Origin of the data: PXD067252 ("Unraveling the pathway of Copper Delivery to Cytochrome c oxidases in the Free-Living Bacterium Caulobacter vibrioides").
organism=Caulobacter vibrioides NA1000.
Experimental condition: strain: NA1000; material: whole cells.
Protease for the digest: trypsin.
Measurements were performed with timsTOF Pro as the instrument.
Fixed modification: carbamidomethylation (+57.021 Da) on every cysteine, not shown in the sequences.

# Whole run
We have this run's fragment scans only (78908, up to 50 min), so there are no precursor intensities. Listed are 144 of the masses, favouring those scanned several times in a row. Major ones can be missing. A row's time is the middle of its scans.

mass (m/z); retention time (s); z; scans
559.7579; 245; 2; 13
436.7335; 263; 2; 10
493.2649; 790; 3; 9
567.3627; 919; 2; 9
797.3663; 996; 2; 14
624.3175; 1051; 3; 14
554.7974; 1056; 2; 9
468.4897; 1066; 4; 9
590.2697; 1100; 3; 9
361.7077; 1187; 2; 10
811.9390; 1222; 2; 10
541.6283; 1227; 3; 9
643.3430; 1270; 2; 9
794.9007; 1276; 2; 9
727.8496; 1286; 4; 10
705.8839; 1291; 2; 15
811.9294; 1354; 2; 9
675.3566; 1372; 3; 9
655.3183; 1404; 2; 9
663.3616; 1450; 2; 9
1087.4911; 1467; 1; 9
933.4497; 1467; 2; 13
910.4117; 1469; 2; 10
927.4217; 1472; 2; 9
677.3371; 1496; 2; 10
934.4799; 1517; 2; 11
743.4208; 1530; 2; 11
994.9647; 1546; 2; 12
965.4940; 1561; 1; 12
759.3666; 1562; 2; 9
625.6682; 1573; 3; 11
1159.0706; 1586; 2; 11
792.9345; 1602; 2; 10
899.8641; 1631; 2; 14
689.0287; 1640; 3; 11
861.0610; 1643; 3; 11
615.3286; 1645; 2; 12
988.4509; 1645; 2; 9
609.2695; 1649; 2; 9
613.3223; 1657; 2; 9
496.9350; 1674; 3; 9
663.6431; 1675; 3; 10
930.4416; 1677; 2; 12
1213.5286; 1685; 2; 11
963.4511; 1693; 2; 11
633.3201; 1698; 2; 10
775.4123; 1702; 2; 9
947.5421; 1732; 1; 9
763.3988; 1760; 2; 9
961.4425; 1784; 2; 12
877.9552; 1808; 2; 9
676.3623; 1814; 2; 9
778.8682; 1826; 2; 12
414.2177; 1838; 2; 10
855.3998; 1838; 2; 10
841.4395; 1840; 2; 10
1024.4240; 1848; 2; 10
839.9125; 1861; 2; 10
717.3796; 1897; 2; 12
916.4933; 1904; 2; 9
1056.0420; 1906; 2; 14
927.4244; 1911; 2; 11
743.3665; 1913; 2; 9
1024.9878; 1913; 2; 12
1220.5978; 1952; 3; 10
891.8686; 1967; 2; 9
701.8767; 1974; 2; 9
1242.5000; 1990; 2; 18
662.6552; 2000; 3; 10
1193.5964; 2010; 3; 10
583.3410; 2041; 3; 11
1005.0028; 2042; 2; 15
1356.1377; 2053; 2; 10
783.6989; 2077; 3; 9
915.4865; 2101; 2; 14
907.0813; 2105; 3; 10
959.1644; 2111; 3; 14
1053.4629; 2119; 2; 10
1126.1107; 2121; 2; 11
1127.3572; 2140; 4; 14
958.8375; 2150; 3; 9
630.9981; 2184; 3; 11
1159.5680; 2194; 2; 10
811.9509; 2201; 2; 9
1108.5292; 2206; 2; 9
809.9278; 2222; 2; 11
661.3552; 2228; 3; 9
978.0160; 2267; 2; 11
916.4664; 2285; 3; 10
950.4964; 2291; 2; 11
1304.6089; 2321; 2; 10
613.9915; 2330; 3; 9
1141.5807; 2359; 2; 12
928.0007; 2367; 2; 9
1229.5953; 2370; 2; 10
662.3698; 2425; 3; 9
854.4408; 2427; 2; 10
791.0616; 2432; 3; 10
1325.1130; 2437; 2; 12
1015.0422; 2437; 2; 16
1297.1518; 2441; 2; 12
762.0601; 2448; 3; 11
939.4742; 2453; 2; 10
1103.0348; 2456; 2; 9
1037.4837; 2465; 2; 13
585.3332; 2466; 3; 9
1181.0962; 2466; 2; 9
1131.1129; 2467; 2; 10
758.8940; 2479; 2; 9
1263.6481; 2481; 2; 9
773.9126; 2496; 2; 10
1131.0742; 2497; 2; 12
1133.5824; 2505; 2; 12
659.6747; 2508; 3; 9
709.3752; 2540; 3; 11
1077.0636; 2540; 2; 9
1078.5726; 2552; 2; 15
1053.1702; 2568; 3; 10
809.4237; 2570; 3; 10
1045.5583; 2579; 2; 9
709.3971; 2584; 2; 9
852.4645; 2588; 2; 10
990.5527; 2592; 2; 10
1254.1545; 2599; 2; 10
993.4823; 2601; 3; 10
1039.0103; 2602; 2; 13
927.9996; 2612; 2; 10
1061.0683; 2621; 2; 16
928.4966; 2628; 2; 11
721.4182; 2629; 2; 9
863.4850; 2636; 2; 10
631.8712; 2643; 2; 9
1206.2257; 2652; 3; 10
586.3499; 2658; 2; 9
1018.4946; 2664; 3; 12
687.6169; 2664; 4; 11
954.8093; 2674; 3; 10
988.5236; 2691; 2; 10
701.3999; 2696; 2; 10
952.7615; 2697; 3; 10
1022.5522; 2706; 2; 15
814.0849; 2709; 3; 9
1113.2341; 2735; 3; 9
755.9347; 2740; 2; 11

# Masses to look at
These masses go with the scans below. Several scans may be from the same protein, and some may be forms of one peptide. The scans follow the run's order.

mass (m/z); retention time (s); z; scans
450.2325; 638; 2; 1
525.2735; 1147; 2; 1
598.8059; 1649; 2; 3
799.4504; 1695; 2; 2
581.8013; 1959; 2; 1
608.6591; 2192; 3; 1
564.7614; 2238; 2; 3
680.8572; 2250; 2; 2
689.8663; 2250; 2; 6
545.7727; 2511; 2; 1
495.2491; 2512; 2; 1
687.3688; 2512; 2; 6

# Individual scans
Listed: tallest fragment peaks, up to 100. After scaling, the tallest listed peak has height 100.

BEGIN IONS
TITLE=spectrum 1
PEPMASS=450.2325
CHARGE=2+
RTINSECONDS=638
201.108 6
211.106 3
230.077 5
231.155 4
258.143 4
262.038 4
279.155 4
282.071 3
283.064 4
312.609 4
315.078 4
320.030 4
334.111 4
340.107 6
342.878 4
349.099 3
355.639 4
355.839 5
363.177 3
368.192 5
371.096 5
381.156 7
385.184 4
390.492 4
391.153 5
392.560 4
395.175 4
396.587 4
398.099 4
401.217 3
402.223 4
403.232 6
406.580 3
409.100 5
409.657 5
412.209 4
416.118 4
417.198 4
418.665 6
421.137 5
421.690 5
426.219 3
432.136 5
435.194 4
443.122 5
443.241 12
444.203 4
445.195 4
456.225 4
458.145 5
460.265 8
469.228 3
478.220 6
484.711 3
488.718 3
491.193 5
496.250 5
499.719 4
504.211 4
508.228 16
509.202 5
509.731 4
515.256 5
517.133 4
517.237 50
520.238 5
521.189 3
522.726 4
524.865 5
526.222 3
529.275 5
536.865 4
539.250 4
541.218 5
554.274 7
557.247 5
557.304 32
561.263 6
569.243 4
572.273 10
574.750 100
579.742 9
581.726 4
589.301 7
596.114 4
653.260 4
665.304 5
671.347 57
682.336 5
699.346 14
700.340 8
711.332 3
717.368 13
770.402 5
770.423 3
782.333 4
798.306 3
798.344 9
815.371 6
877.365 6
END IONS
Interpreted peaks: y_3 403.232, y_5 557.304, y_5(2+) 279.155, y_7 671.347, b_2-H2O 211.106, a_3 258.143
Ranked matches:
- EVGGPGQQK (near certain)
Protein: Molybdopterin-synthase adenylyltransferase (moeB, A0A0H3CDC0)

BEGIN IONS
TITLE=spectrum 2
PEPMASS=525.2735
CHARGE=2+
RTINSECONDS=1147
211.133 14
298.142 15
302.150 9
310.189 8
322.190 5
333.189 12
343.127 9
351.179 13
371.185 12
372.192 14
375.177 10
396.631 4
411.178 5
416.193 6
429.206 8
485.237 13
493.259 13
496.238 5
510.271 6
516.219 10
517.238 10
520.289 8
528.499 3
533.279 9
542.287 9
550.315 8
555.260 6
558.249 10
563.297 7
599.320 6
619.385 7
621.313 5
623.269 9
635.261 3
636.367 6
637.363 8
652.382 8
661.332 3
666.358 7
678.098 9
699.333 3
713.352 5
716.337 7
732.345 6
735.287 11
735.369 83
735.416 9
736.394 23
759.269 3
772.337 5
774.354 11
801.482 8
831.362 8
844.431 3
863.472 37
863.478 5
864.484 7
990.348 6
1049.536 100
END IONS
Interpreted peaks: y_2 322.190, y_7 735.369, y_8 863.472, b_4 372.192, b_5 429.206, b_7 599.320, y_4-NH3 533.279, y_6-NH3 661.332, b_3-NH3 298.142, p 1049.536
Ranked matches:
- DAKGGAVEFR (near certain)
Protein: Large ribosomal subunit protein uL1 (rplA, B8H0P3)

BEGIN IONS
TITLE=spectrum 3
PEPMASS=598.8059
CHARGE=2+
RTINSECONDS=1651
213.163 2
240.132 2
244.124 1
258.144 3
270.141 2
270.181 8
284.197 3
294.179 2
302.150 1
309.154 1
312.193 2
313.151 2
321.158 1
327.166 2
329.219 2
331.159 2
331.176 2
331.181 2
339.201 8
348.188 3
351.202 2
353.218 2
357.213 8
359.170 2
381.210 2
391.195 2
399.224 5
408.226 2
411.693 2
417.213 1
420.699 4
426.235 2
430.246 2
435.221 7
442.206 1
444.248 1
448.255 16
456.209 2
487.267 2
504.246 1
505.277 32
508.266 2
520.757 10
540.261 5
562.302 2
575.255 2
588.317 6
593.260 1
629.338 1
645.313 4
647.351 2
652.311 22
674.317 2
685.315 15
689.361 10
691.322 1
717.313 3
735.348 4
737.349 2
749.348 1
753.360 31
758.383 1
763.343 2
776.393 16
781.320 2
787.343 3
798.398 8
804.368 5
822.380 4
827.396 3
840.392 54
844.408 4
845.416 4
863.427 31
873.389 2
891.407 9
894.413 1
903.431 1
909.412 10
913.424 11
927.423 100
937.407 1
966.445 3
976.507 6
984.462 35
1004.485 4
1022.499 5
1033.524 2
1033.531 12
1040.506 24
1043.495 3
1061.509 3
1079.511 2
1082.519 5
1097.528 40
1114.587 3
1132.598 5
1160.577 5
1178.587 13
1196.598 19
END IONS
Interpreted peaks: y_2 294.179, y_3 351.202, y_4 448.255, y_5 505.277, y_6 652.311, y_7 753.360, y_8 840.392, y_8(2+) 420.699, y_9 927.423, y_10 1040.506, y_10(2+) 520.757, y_11 1097.528, b_3 270.181, b_4 357.213, b_5 444.248, b_8 749.348, b_10 903.431, y_4-H2O 430.246, y_6-CH4SO 588.317, y_7-CH4SO 689.361, y_7-H2O 735.348, y_8-CH4SO 776.393, y_8-H2O 822.380, y_8-H2O(2+) 411.693, y_9-CH4SO 863.427, y_9-H2O 909.412, y_10-CH4SO 976.507, y_10-H2O 1022.499, y_11-CH4SO 1033.531, y_11-H2O 1079.511, y_11-H2O(2+) 540.261, b_4-H2O 339.201, b_5-H2O 426.235, b_7-H2O 674.317, a_4 329.219, p 1196.598, internal-GLS-H2O 240.132, internal-GLS 258.144, internal-PGF 302.150, internal-GPGF 359.170
Ranked matches:
- VGLSSTM[+15.9949]GPGFK (near certain)
Protein: Large ribosomal subunit protein uL1 (rplA, B8H0P3)

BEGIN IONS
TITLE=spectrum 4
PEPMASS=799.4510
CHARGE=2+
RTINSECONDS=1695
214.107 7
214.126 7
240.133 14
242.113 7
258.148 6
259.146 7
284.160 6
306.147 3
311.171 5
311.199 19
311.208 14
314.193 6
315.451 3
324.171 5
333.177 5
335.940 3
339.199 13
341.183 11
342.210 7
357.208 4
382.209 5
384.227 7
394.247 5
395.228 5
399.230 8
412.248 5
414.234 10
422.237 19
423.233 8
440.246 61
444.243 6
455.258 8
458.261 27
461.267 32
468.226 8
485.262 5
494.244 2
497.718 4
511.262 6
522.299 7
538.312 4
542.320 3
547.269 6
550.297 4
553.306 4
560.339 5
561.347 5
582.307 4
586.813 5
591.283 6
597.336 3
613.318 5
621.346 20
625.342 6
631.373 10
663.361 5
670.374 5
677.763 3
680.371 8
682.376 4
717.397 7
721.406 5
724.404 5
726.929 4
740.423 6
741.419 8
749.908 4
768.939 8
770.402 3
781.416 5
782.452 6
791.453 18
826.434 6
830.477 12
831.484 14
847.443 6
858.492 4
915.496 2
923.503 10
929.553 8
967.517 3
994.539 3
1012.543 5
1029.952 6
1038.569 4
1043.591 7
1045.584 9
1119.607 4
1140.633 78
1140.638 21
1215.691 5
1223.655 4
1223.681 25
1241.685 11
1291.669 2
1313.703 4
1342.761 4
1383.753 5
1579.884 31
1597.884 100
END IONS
Interpreted peaks: y_3 333.177, y_4 461.267, y_5 560.339, y_6 631.373, y_8 830.477, y_9 929.553, y_10 1043.591, y_10(2+) 522.299, y_11 1140.638, y_12 1241.685, y_12(2+) 621.346, y_14(2+) 721.406, y_15(2+) 749.908, b_3 258.148, b_4 357.208, b_5 458.261, b_10 967.517, b_11 1038.569, y_4-NH3 444.243, y_5-H2O 542.320, y_7-H2O 741.419, y_12-H2O 1223.681, b_3-H2O 240.133, b_4-H2O 339.199, b_5-H2O 440.246, b_12-H2O 1119.607, b_14-NH3(2+) 682.376, b_15-H2O(2+) 717.397, p 1597.884, internal-PNV 311.171, internal-PNVA 382.209, internal-AVKD 414.234
Ranked matches:
- VGTVTPNVAQAVKDAK (near certain)
Protein: Large ribosomal subunit protein uL1 (rplA, B8H0P3)

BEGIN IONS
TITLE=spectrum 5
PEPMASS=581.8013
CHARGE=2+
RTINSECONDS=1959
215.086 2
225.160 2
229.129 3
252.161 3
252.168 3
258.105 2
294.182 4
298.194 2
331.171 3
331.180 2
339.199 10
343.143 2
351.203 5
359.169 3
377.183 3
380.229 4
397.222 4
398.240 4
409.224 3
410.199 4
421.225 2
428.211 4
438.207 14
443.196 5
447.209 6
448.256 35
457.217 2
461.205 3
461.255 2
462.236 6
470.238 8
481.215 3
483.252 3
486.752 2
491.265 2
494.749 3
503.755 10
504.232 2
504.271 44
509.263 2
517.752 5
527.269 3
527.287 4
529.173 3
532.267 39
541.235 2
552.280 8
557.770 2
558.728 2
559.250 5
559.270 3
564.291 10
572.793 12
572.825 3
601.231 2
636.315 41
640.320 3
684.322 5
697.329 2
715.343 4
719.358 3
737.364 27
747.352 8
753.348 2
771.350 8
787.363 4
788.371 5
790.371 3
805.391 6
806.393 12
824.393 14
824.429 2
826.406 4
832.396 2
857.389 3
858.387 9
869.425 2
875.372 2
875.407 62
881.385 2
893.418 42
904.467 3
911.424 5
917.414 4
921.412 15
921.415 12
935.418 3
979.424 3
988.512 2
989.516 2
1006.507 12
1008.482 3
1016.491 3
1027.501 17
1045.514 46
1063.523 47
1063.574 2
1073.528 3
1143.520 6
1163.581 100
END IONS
Against scan 3, this peptide measures about 34.01 Da lighter. Recurring here: that scan's y_2, y_3 and y_4. Moved by the same mass, divided by the ion's charge: scan 3's b_8 to 715.343, b_10 to 869.425, y_9 to 893.418, y_10 to 1006.507, y_10(2+) to 503.755.
Interpreted peaks: y_2 294.182, y_3 351.203, y_4 448.256, y_6 636.315, y_7 737.364, y_8 824.393, y_9 893.418, y_9(2+) 447.209, y_10 1006.507, y_10(2+) 503.755, y_11 1063.523, y_11(2+) 532.267, b_4 339.199, b_6 527.287, b_8 715.343, b_10 869.425, b_11 1016.491, y_7-H2O 719.358, y_8-H2O 806.393, y_9-H2O 875.407, y_9-H2O(2+) 438.207, y_10-H2O(2+) 494.749, y_11-H2O 1045.514, b_3-H2O 252.168, b_6-H2O 509.263, b_7-H2O 640.320, b_8-H2O 697.329, p-H2O(2+) 572.793, internal-MGPG 343.143, internal-GPGF 359.169
Ranked matches:
- VGLS[-18.0106]STMGPGFK (likely)
- VGLSS[-18.0106]TMGPGFK (long shot)
Protein: Large ribosomal subunit protein uL1 (rplA, B8H0P3)

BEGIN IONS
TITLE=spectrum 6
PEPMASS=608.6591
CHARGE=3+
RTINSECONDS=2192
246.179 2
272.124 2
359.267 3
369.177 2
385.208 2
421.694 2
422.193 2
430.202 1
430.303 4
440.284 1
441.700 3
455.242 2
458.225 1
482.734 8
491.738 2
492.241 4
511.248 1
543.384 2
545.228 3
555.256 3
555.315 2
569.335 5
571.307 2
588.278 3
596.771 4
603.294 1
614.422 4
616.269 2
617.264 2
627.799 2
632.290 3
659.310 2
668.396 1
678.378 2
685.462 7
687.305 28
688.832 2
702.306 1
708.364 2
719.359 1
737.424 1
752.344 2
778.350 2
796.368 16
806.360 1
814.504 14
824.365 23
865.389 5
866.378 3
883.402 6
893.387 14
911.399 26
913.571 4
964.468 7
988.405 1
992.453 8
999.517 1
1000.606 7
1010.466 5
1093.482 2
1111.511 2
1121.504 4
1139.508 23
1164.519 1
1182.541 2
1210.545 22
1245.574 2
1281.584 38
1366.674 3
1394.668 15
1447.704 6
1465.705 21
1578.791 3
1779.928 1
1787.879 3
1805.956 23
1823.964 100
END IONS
Interpreted peaks: y_2 246.179, y_3 359.267, y_4 430.303, y_5 543.384, y_6 614.422, y_7 685.462, y_8 814.504, y_9 913.571, y_10 1000.606, y_11(2+) 569.335, b_4 430.202, b_5 545.228, b_6 616.269, b_7 687.305, b_8 824.365, b_9 911.399, b_10 1010.466, b_11 1139.508, b_12 1210.545, b_13 1281.584, b_14 1394.668, b_15 1465.705, b_16 1578.791, b_8-H2O 806.360, b_9-H2O 893.387, b_10-H2O 992.453, b_11-H2O 1121.504, b_12-H2O(2+) 596.771, b_13-H2O(2+) 632.290, b_14-H2O(2+) 688.832, b_15-H2O 1447.704, a_6 588.278, a_7 659.310, a_8 796.368, a_9 883.402, a_11 1111.511, a_14 1366.674, p 1823.964, internal-EAA 272.124, internal-EAAI 385.208
Ranked matches:
- TGDRDAAHSVEAAIALVK (near certain)
Protein: Large ribosomal subunit protein uL1 (rplA, B8H0P3)

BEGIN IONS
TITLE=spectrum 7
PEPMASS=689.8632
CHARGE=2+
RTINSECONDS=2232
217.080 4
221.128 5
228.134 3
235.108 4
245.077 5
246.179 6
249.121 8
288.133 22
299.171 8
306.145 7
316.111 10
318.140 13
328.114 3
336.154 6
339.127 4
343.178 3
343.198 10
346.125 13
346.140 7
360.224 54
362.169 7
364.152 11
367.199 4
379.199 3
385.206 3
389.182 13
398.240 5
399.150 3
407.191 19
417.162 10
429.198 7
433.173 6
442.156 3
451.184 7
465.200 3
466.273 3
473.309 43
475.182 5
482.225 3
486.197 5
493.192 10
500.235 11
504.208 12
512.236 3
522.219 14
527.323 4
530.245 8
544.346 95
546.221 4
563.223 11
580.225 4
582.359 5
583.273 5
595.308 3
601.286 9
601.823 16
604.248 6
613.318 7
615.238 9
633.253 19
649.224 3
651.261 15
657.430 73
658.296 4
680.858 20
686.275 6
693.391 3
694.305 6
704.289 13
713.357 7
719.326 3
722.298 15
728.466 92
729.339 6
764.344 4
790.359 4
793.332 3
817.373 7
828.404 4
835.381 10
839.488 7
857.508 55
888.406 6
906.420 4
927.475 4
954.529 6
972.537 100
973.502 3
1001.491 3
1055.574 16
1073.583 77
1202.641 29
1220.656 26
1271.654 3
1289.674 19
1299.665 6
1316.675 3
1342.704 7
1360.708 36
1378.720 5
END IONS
Interpreted peaks: y_2 246.179, y_3 360.224, y_4 473.309, y_5 544.346, y_6 657.430, y_7 728.466, y_8 857.508, y_9 972.537, y_10 1073.583, y_11 1220.656, b_3 306.145, b_4 407.191, b_5 522.219, b_6 651.261, b_7 722.298, b_8 835.381, b_9 906.420, y_3-NH3 343.198, y_5-NH3 527.323, y_9-H2O 954.529, y_10-H2O 1055.574, y_11-H2O 1202.641, y_11-H2O(2+) 601.823, y_12-H2O 1289.674, b_3-H2O 288.133, b_4-H2O 389.182, b_5-H2O 504.208, b_6-H2O 633.253, b_7-H2O 704.289, b_8-H2O 817.373, b_9-H2O 888.406, b_10-H2O 1001.491, a_4 379.199, a_7 694.305, p-H2O(2+) 680.858, p 1378.720, internal-TD 217.080, internal-FT-CO 221.128, internal-IN 228.134, internal-SF 235.108, internal-DE 245.077, internal-FT 249.121, internal-AIN 299.171, internal-DEA 316.111, internal-TDE-H2O 328.114, internal-SFT 336.154, internal-TDE 346.125, internal-FTD-H2O 346.140, internal-FTD 364.152, internal-EALA 385.206, internal-AINV 398.240, internal-TDEA 417.162, internal-DEAL 429.198, internal-SFTD 451.184, internal-FTDE 493.192
Ranked matches:
- ASFTDEALAINVK (near certain)
Protein: Large ribosomal subunit protein uL1 (rplA, B8H0P3)

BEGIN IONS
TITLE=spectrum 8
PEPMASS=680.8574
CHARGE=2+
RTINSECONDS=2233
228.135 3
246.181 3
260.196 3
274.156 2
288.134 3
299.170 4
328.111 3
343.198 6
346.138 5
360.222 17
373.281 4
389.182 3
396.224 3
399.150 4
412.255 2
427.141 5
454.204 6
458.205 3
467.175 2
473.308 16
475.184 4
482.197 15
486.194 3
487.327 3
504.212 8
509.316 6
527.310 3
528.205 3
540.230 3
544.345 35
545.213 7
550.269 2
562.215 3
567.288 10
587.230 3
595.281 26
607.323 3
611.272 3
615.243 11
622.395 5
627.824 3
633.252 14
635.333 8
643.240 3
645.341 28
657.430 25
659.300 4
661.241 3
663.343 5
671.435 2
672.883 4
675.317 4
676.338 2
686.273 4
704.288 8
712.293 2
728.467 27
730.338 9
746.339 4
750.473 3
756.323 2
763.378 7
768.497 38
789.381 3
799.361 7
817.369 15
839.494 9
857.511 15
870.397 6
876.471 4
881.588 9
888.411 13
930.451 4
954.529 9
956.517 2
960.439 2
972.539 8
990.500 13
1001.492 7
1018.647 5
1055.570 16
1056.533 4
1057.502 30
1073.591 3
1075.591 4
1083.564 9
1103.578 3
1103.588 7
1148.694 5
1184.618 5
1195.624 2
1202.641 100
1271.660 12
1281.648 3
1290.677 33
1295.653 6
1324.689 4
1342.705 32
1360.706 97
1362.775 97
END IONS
Relative to scan 7, the neutral mass is about 18.01 Da lighter. The peaks in common include that scan's y_2, y_3, y_4, y_5, y_6, y_7, y_8 and y_9. Moved by the same mass: scan 7's b_4 to 389.182, b_5 to 504.212, b_6 to 633.252, b_7 to 704.288, b_8 to 817.369.
Interpreted peaks: y_2 246.181, y_3 360.222, y_4 473.308, y_5 544.345, y_6 657.430, y_7 728.467, y_8 857.511, y_9 972.539, y_10 1055.570, y_11 1202.641, y_12(2+) 645.341, b_4 389.182, b_5 504.212, b_6 633.252, b_7 704.288, b_8 817.369, b_9 888.411, b_10 1001.492, y_3-NH3 343.198, y_8-H2O 839.494, y_9-H2O 954.529, y_12-H2O 1271.660, b_3-H2O 288.134, b_5-H2O 486.194, b_6-H2O 615.243, b_7-H2O 686.273, b_8-H2O 799.361, b_9-H2O 870.397, a_8 789.381, p 1360.706, internal-IN 228.135, internal-AIN 299.170, internal-T[-18.0106]DE 328.111, internal-FT[-18.0106]D 346.138, internal-T[-18.0106]DEA 399.150, internal-LAIN 412.255, internal-FT[-18.0106]DE 475.184
Ranked matches:
- ASFT[-18.0106]DEALAINVK (likely)
- ASFTD[-18.0106]EALAINVK (long shot)
Protein: Large ribosomal subunit protein uL1 (rplA, B8H0P3)

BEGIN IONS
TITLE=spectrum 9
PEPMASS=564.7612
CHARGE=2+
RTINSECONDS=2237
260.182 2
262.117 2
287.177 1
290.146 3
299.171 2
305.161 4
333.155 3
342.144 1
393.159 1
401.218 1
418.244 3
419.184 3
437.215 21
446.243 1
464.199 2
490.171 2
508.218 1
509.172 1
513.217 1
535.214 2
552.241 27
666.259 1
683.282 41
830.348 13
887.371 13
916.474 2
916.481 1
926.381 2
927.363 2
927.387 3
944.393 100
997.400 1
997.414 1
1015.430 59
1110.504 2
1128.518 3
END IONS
Interpreted peaks: y_2 290.146, y_3 437.215, y_4 552.241, y_5 683.282, y_5(2+) 342.144, y_6 830.348, y_7 887.371, y_8 944.393, y_9 1015.430, y_9(2+) 508.218, b_4 299.171, b_5 446.243, y_4-NH3 535.214, y_5-NH3 666.259, y_8-H2O 926.381, y_8-NH3 927.363, y_9-H2O 997.414, a_5 418.244, p 1128.518, internal-GGF 262.117, internal-AGGF 333.155, internal-GGFM 393.159, internal-MDFD 509.172
Ranked matches:
- IAGGFMDFDR (near certain)
Protein: Large ribosomal subunit protein uL1 (rplA, B8H0P3)

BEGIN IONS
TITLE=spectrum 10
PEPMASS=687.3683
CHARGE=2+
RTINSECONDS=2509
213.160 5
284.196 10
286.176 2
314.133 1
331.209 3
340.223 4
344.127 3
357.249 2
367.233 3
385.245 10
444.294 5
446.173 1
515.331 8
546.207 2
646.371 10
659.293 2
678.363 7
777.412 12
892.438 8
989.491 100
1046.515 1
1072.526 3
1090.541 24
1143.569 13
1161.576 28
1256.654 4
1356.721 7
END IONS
Interpreted peaks: y_3 331.209, y_4 444.294, y_5 515.331, y_6 646.371, y_7 777.412, y_8 892.438, y_9 989.491, y_10 1090.541, y_11 1161.576, b_2 213.160, b_3 284.196, b_4 385.245, y_10-H2O 1072.526, y_11-H2O 1143.569, y_12-H2O 1256.654, b_4-H2O 367.233, a_4 357.249, p-H2O(2+) 678.363, internal-IAT 286.176, internal-TPD 314.133, internal-PDM 344.127, internal-PDMMA 546.207, internal-PDMMAL 659.293
Ranked matches:
- VIATPDMMALVGR (near certain)
Protein: Large ribosomal subunit protein uL1 (rplA, B8H0P3)

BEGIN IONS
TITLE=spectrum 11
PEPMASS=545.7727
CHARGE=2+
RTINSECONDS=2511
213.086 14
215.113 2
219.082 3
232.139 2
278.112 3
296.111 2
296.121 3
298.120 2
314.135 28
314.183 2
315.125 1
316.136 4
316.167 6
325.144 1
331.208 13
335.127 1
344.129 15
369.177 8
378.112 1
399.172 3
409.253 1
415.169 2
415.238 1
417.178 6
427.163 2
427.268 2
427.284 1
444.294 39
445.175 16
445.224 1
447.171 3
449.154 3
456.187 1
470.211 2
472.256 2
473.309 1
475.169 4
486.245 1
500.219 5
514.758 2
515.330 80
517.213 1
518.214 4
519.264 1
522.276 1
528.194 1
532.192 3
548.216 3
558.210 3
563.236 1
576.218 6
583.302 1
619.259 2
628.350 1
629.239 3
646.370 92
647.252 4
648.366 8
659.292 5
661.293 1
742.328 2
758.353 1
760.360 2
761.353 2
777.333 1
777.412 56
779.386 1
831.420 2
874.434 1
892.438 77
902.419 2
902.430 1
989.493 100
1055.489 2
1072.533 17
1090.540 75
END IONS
Compared with scan 10, the neutral mass is about 283.19 Da lighter. The peaks in common include scan 10's y_3, y_4, y_5, y_6, y_7, y_8 and y_9.
Interpreted peaks: y_2 232.139, y_3 331.208, y_4 444.294, y_5 515.330, y_6 646.370, y_7 777.412, y_8 892.438, y_9 989.493, b_3 314.135, b_4 445.175, b_5 576.218, b_6 647.252, y_2-NH3 215.113, y_3-NH3 314.183, y_4-NH3 427.268, y_8-H2O 874.434, y_9-H2O(2+) 486.245, b_3-H2O 296.121, b_4-H2O 427.163, b_5-H2O 558.210, b_6-H2O 629.239, b_7-H2O 742.328, a_4 417.178, a_6 619.259, p 1090.540, internal-PD 213.086, internal-MAL 316.167, internal-PDM 344.129, internal-MALV 415.238, internal-DMMA 449.154, internal-PDMM 475.169, internal-PDMMAL 659.292
Ranked matches:
- TPDMMALVGR (near certain)
Protein: Large ribosomal subunit protein uL1 (rplA, B8H0P3)

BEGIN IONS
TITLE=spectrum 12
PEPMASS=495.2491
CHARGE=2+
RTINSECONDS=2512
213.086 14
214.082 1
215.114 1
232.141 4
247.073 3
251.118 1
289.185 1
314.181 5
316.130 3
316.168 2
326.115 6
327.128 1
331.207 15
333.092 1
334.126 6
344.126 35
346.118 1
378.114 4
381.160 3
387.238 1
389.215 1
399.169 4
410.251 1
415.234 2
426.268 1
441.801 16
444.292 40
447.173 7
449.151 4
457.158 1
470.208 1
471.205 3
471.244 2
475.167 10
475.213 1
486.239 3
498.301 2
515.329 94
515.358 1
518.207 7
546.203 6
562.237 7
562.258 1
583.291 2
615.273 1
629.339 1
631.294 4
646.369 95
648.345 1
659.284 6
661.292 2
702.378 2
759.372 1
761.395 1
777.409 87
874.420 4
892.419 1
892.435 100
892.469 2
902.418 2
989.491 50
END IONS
Compared with scan 11, the neutral mass is about 101.05 Da lighter. Shared peaks include that scan's y_2, y_3, y_4, y_5, y_6, y_7 and y_8. Shifted by that mass: that scan's b_3 to 213.086 (b_2 here), b_4 to 344.126 (b_3 here), b_5 to 475.167 (b_4 here), b_6 to 546.203 (b_5 here).
Interpreted peaks: y_2 232.141, y_3 331.207, y_4 444.292, y_5 515.329, y_6 646.369, y_7 777.409, y_8 892.435, b_2 213.086, b_3 344.126, b_4 475.167, b_5 546.203, b_6 659.284, y_2-NH3 215.114, y_3-NH3 314.181, y_5-NH3 498.301, y_6-NH3 629.339, y_8-H2O 874.420, b_3-H2O 326.115, b_4-H2O 457.158, a_3 316.130, a_4 447.173, a_5 518.207, a_6 631.294, p-H2O(2+) 486.239, p 989.491, internal-DM 247.073, internal-MAL 316.168, internal-MMA 334.126, internal-DMM 378.114, internal-MALV 415.234, internal-DMMA 449.151
Ranked matches:
- PDMMALVGR (near certain)
Protein: Large ribosomal subunit protein uL1 (rplA, B8H0P3)

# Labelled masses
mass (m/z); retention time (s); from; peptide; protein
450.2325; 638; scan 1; EVGGPGQQK; moeB
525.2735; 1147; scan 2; DAKGGAVEFR; rplA
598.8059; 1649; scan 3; VGLSSTM[+15.9949]GPGFK; rplA
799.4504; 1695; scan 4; VGTVTPNVAQAVKDAK; rplA
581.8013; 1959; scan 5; VGLS[-18.0106]STMGPGFK (site uncertain); rplA
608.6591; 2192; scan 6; TGDRDAAHSVEAAIALVK; rplA
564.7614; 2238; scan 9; IAGGFMDFDR; rplA
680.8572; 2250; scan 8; ASFT[-18.0106]DEALAINVK (site uncertain); rplA
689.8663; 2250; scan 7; ASFTDEALAINVK; rplA
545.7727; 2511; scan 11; TPDMMALVGR; rplA
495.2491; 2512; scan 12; PDMMALVGR; rplA
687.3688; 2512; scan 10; VIATPDMMALVGR; rplA

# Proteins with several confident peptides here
- Scans 2, 3, 4, 5, 6, 7, 8, 9, 10, 11 and 12: 9 peptides of Large ribosomal subunit protein uL1 (rplA, B8H0P3). These scans cover residues 12-29, 102-124, 140-162, 176-188 and 210-221 of its 229 residues.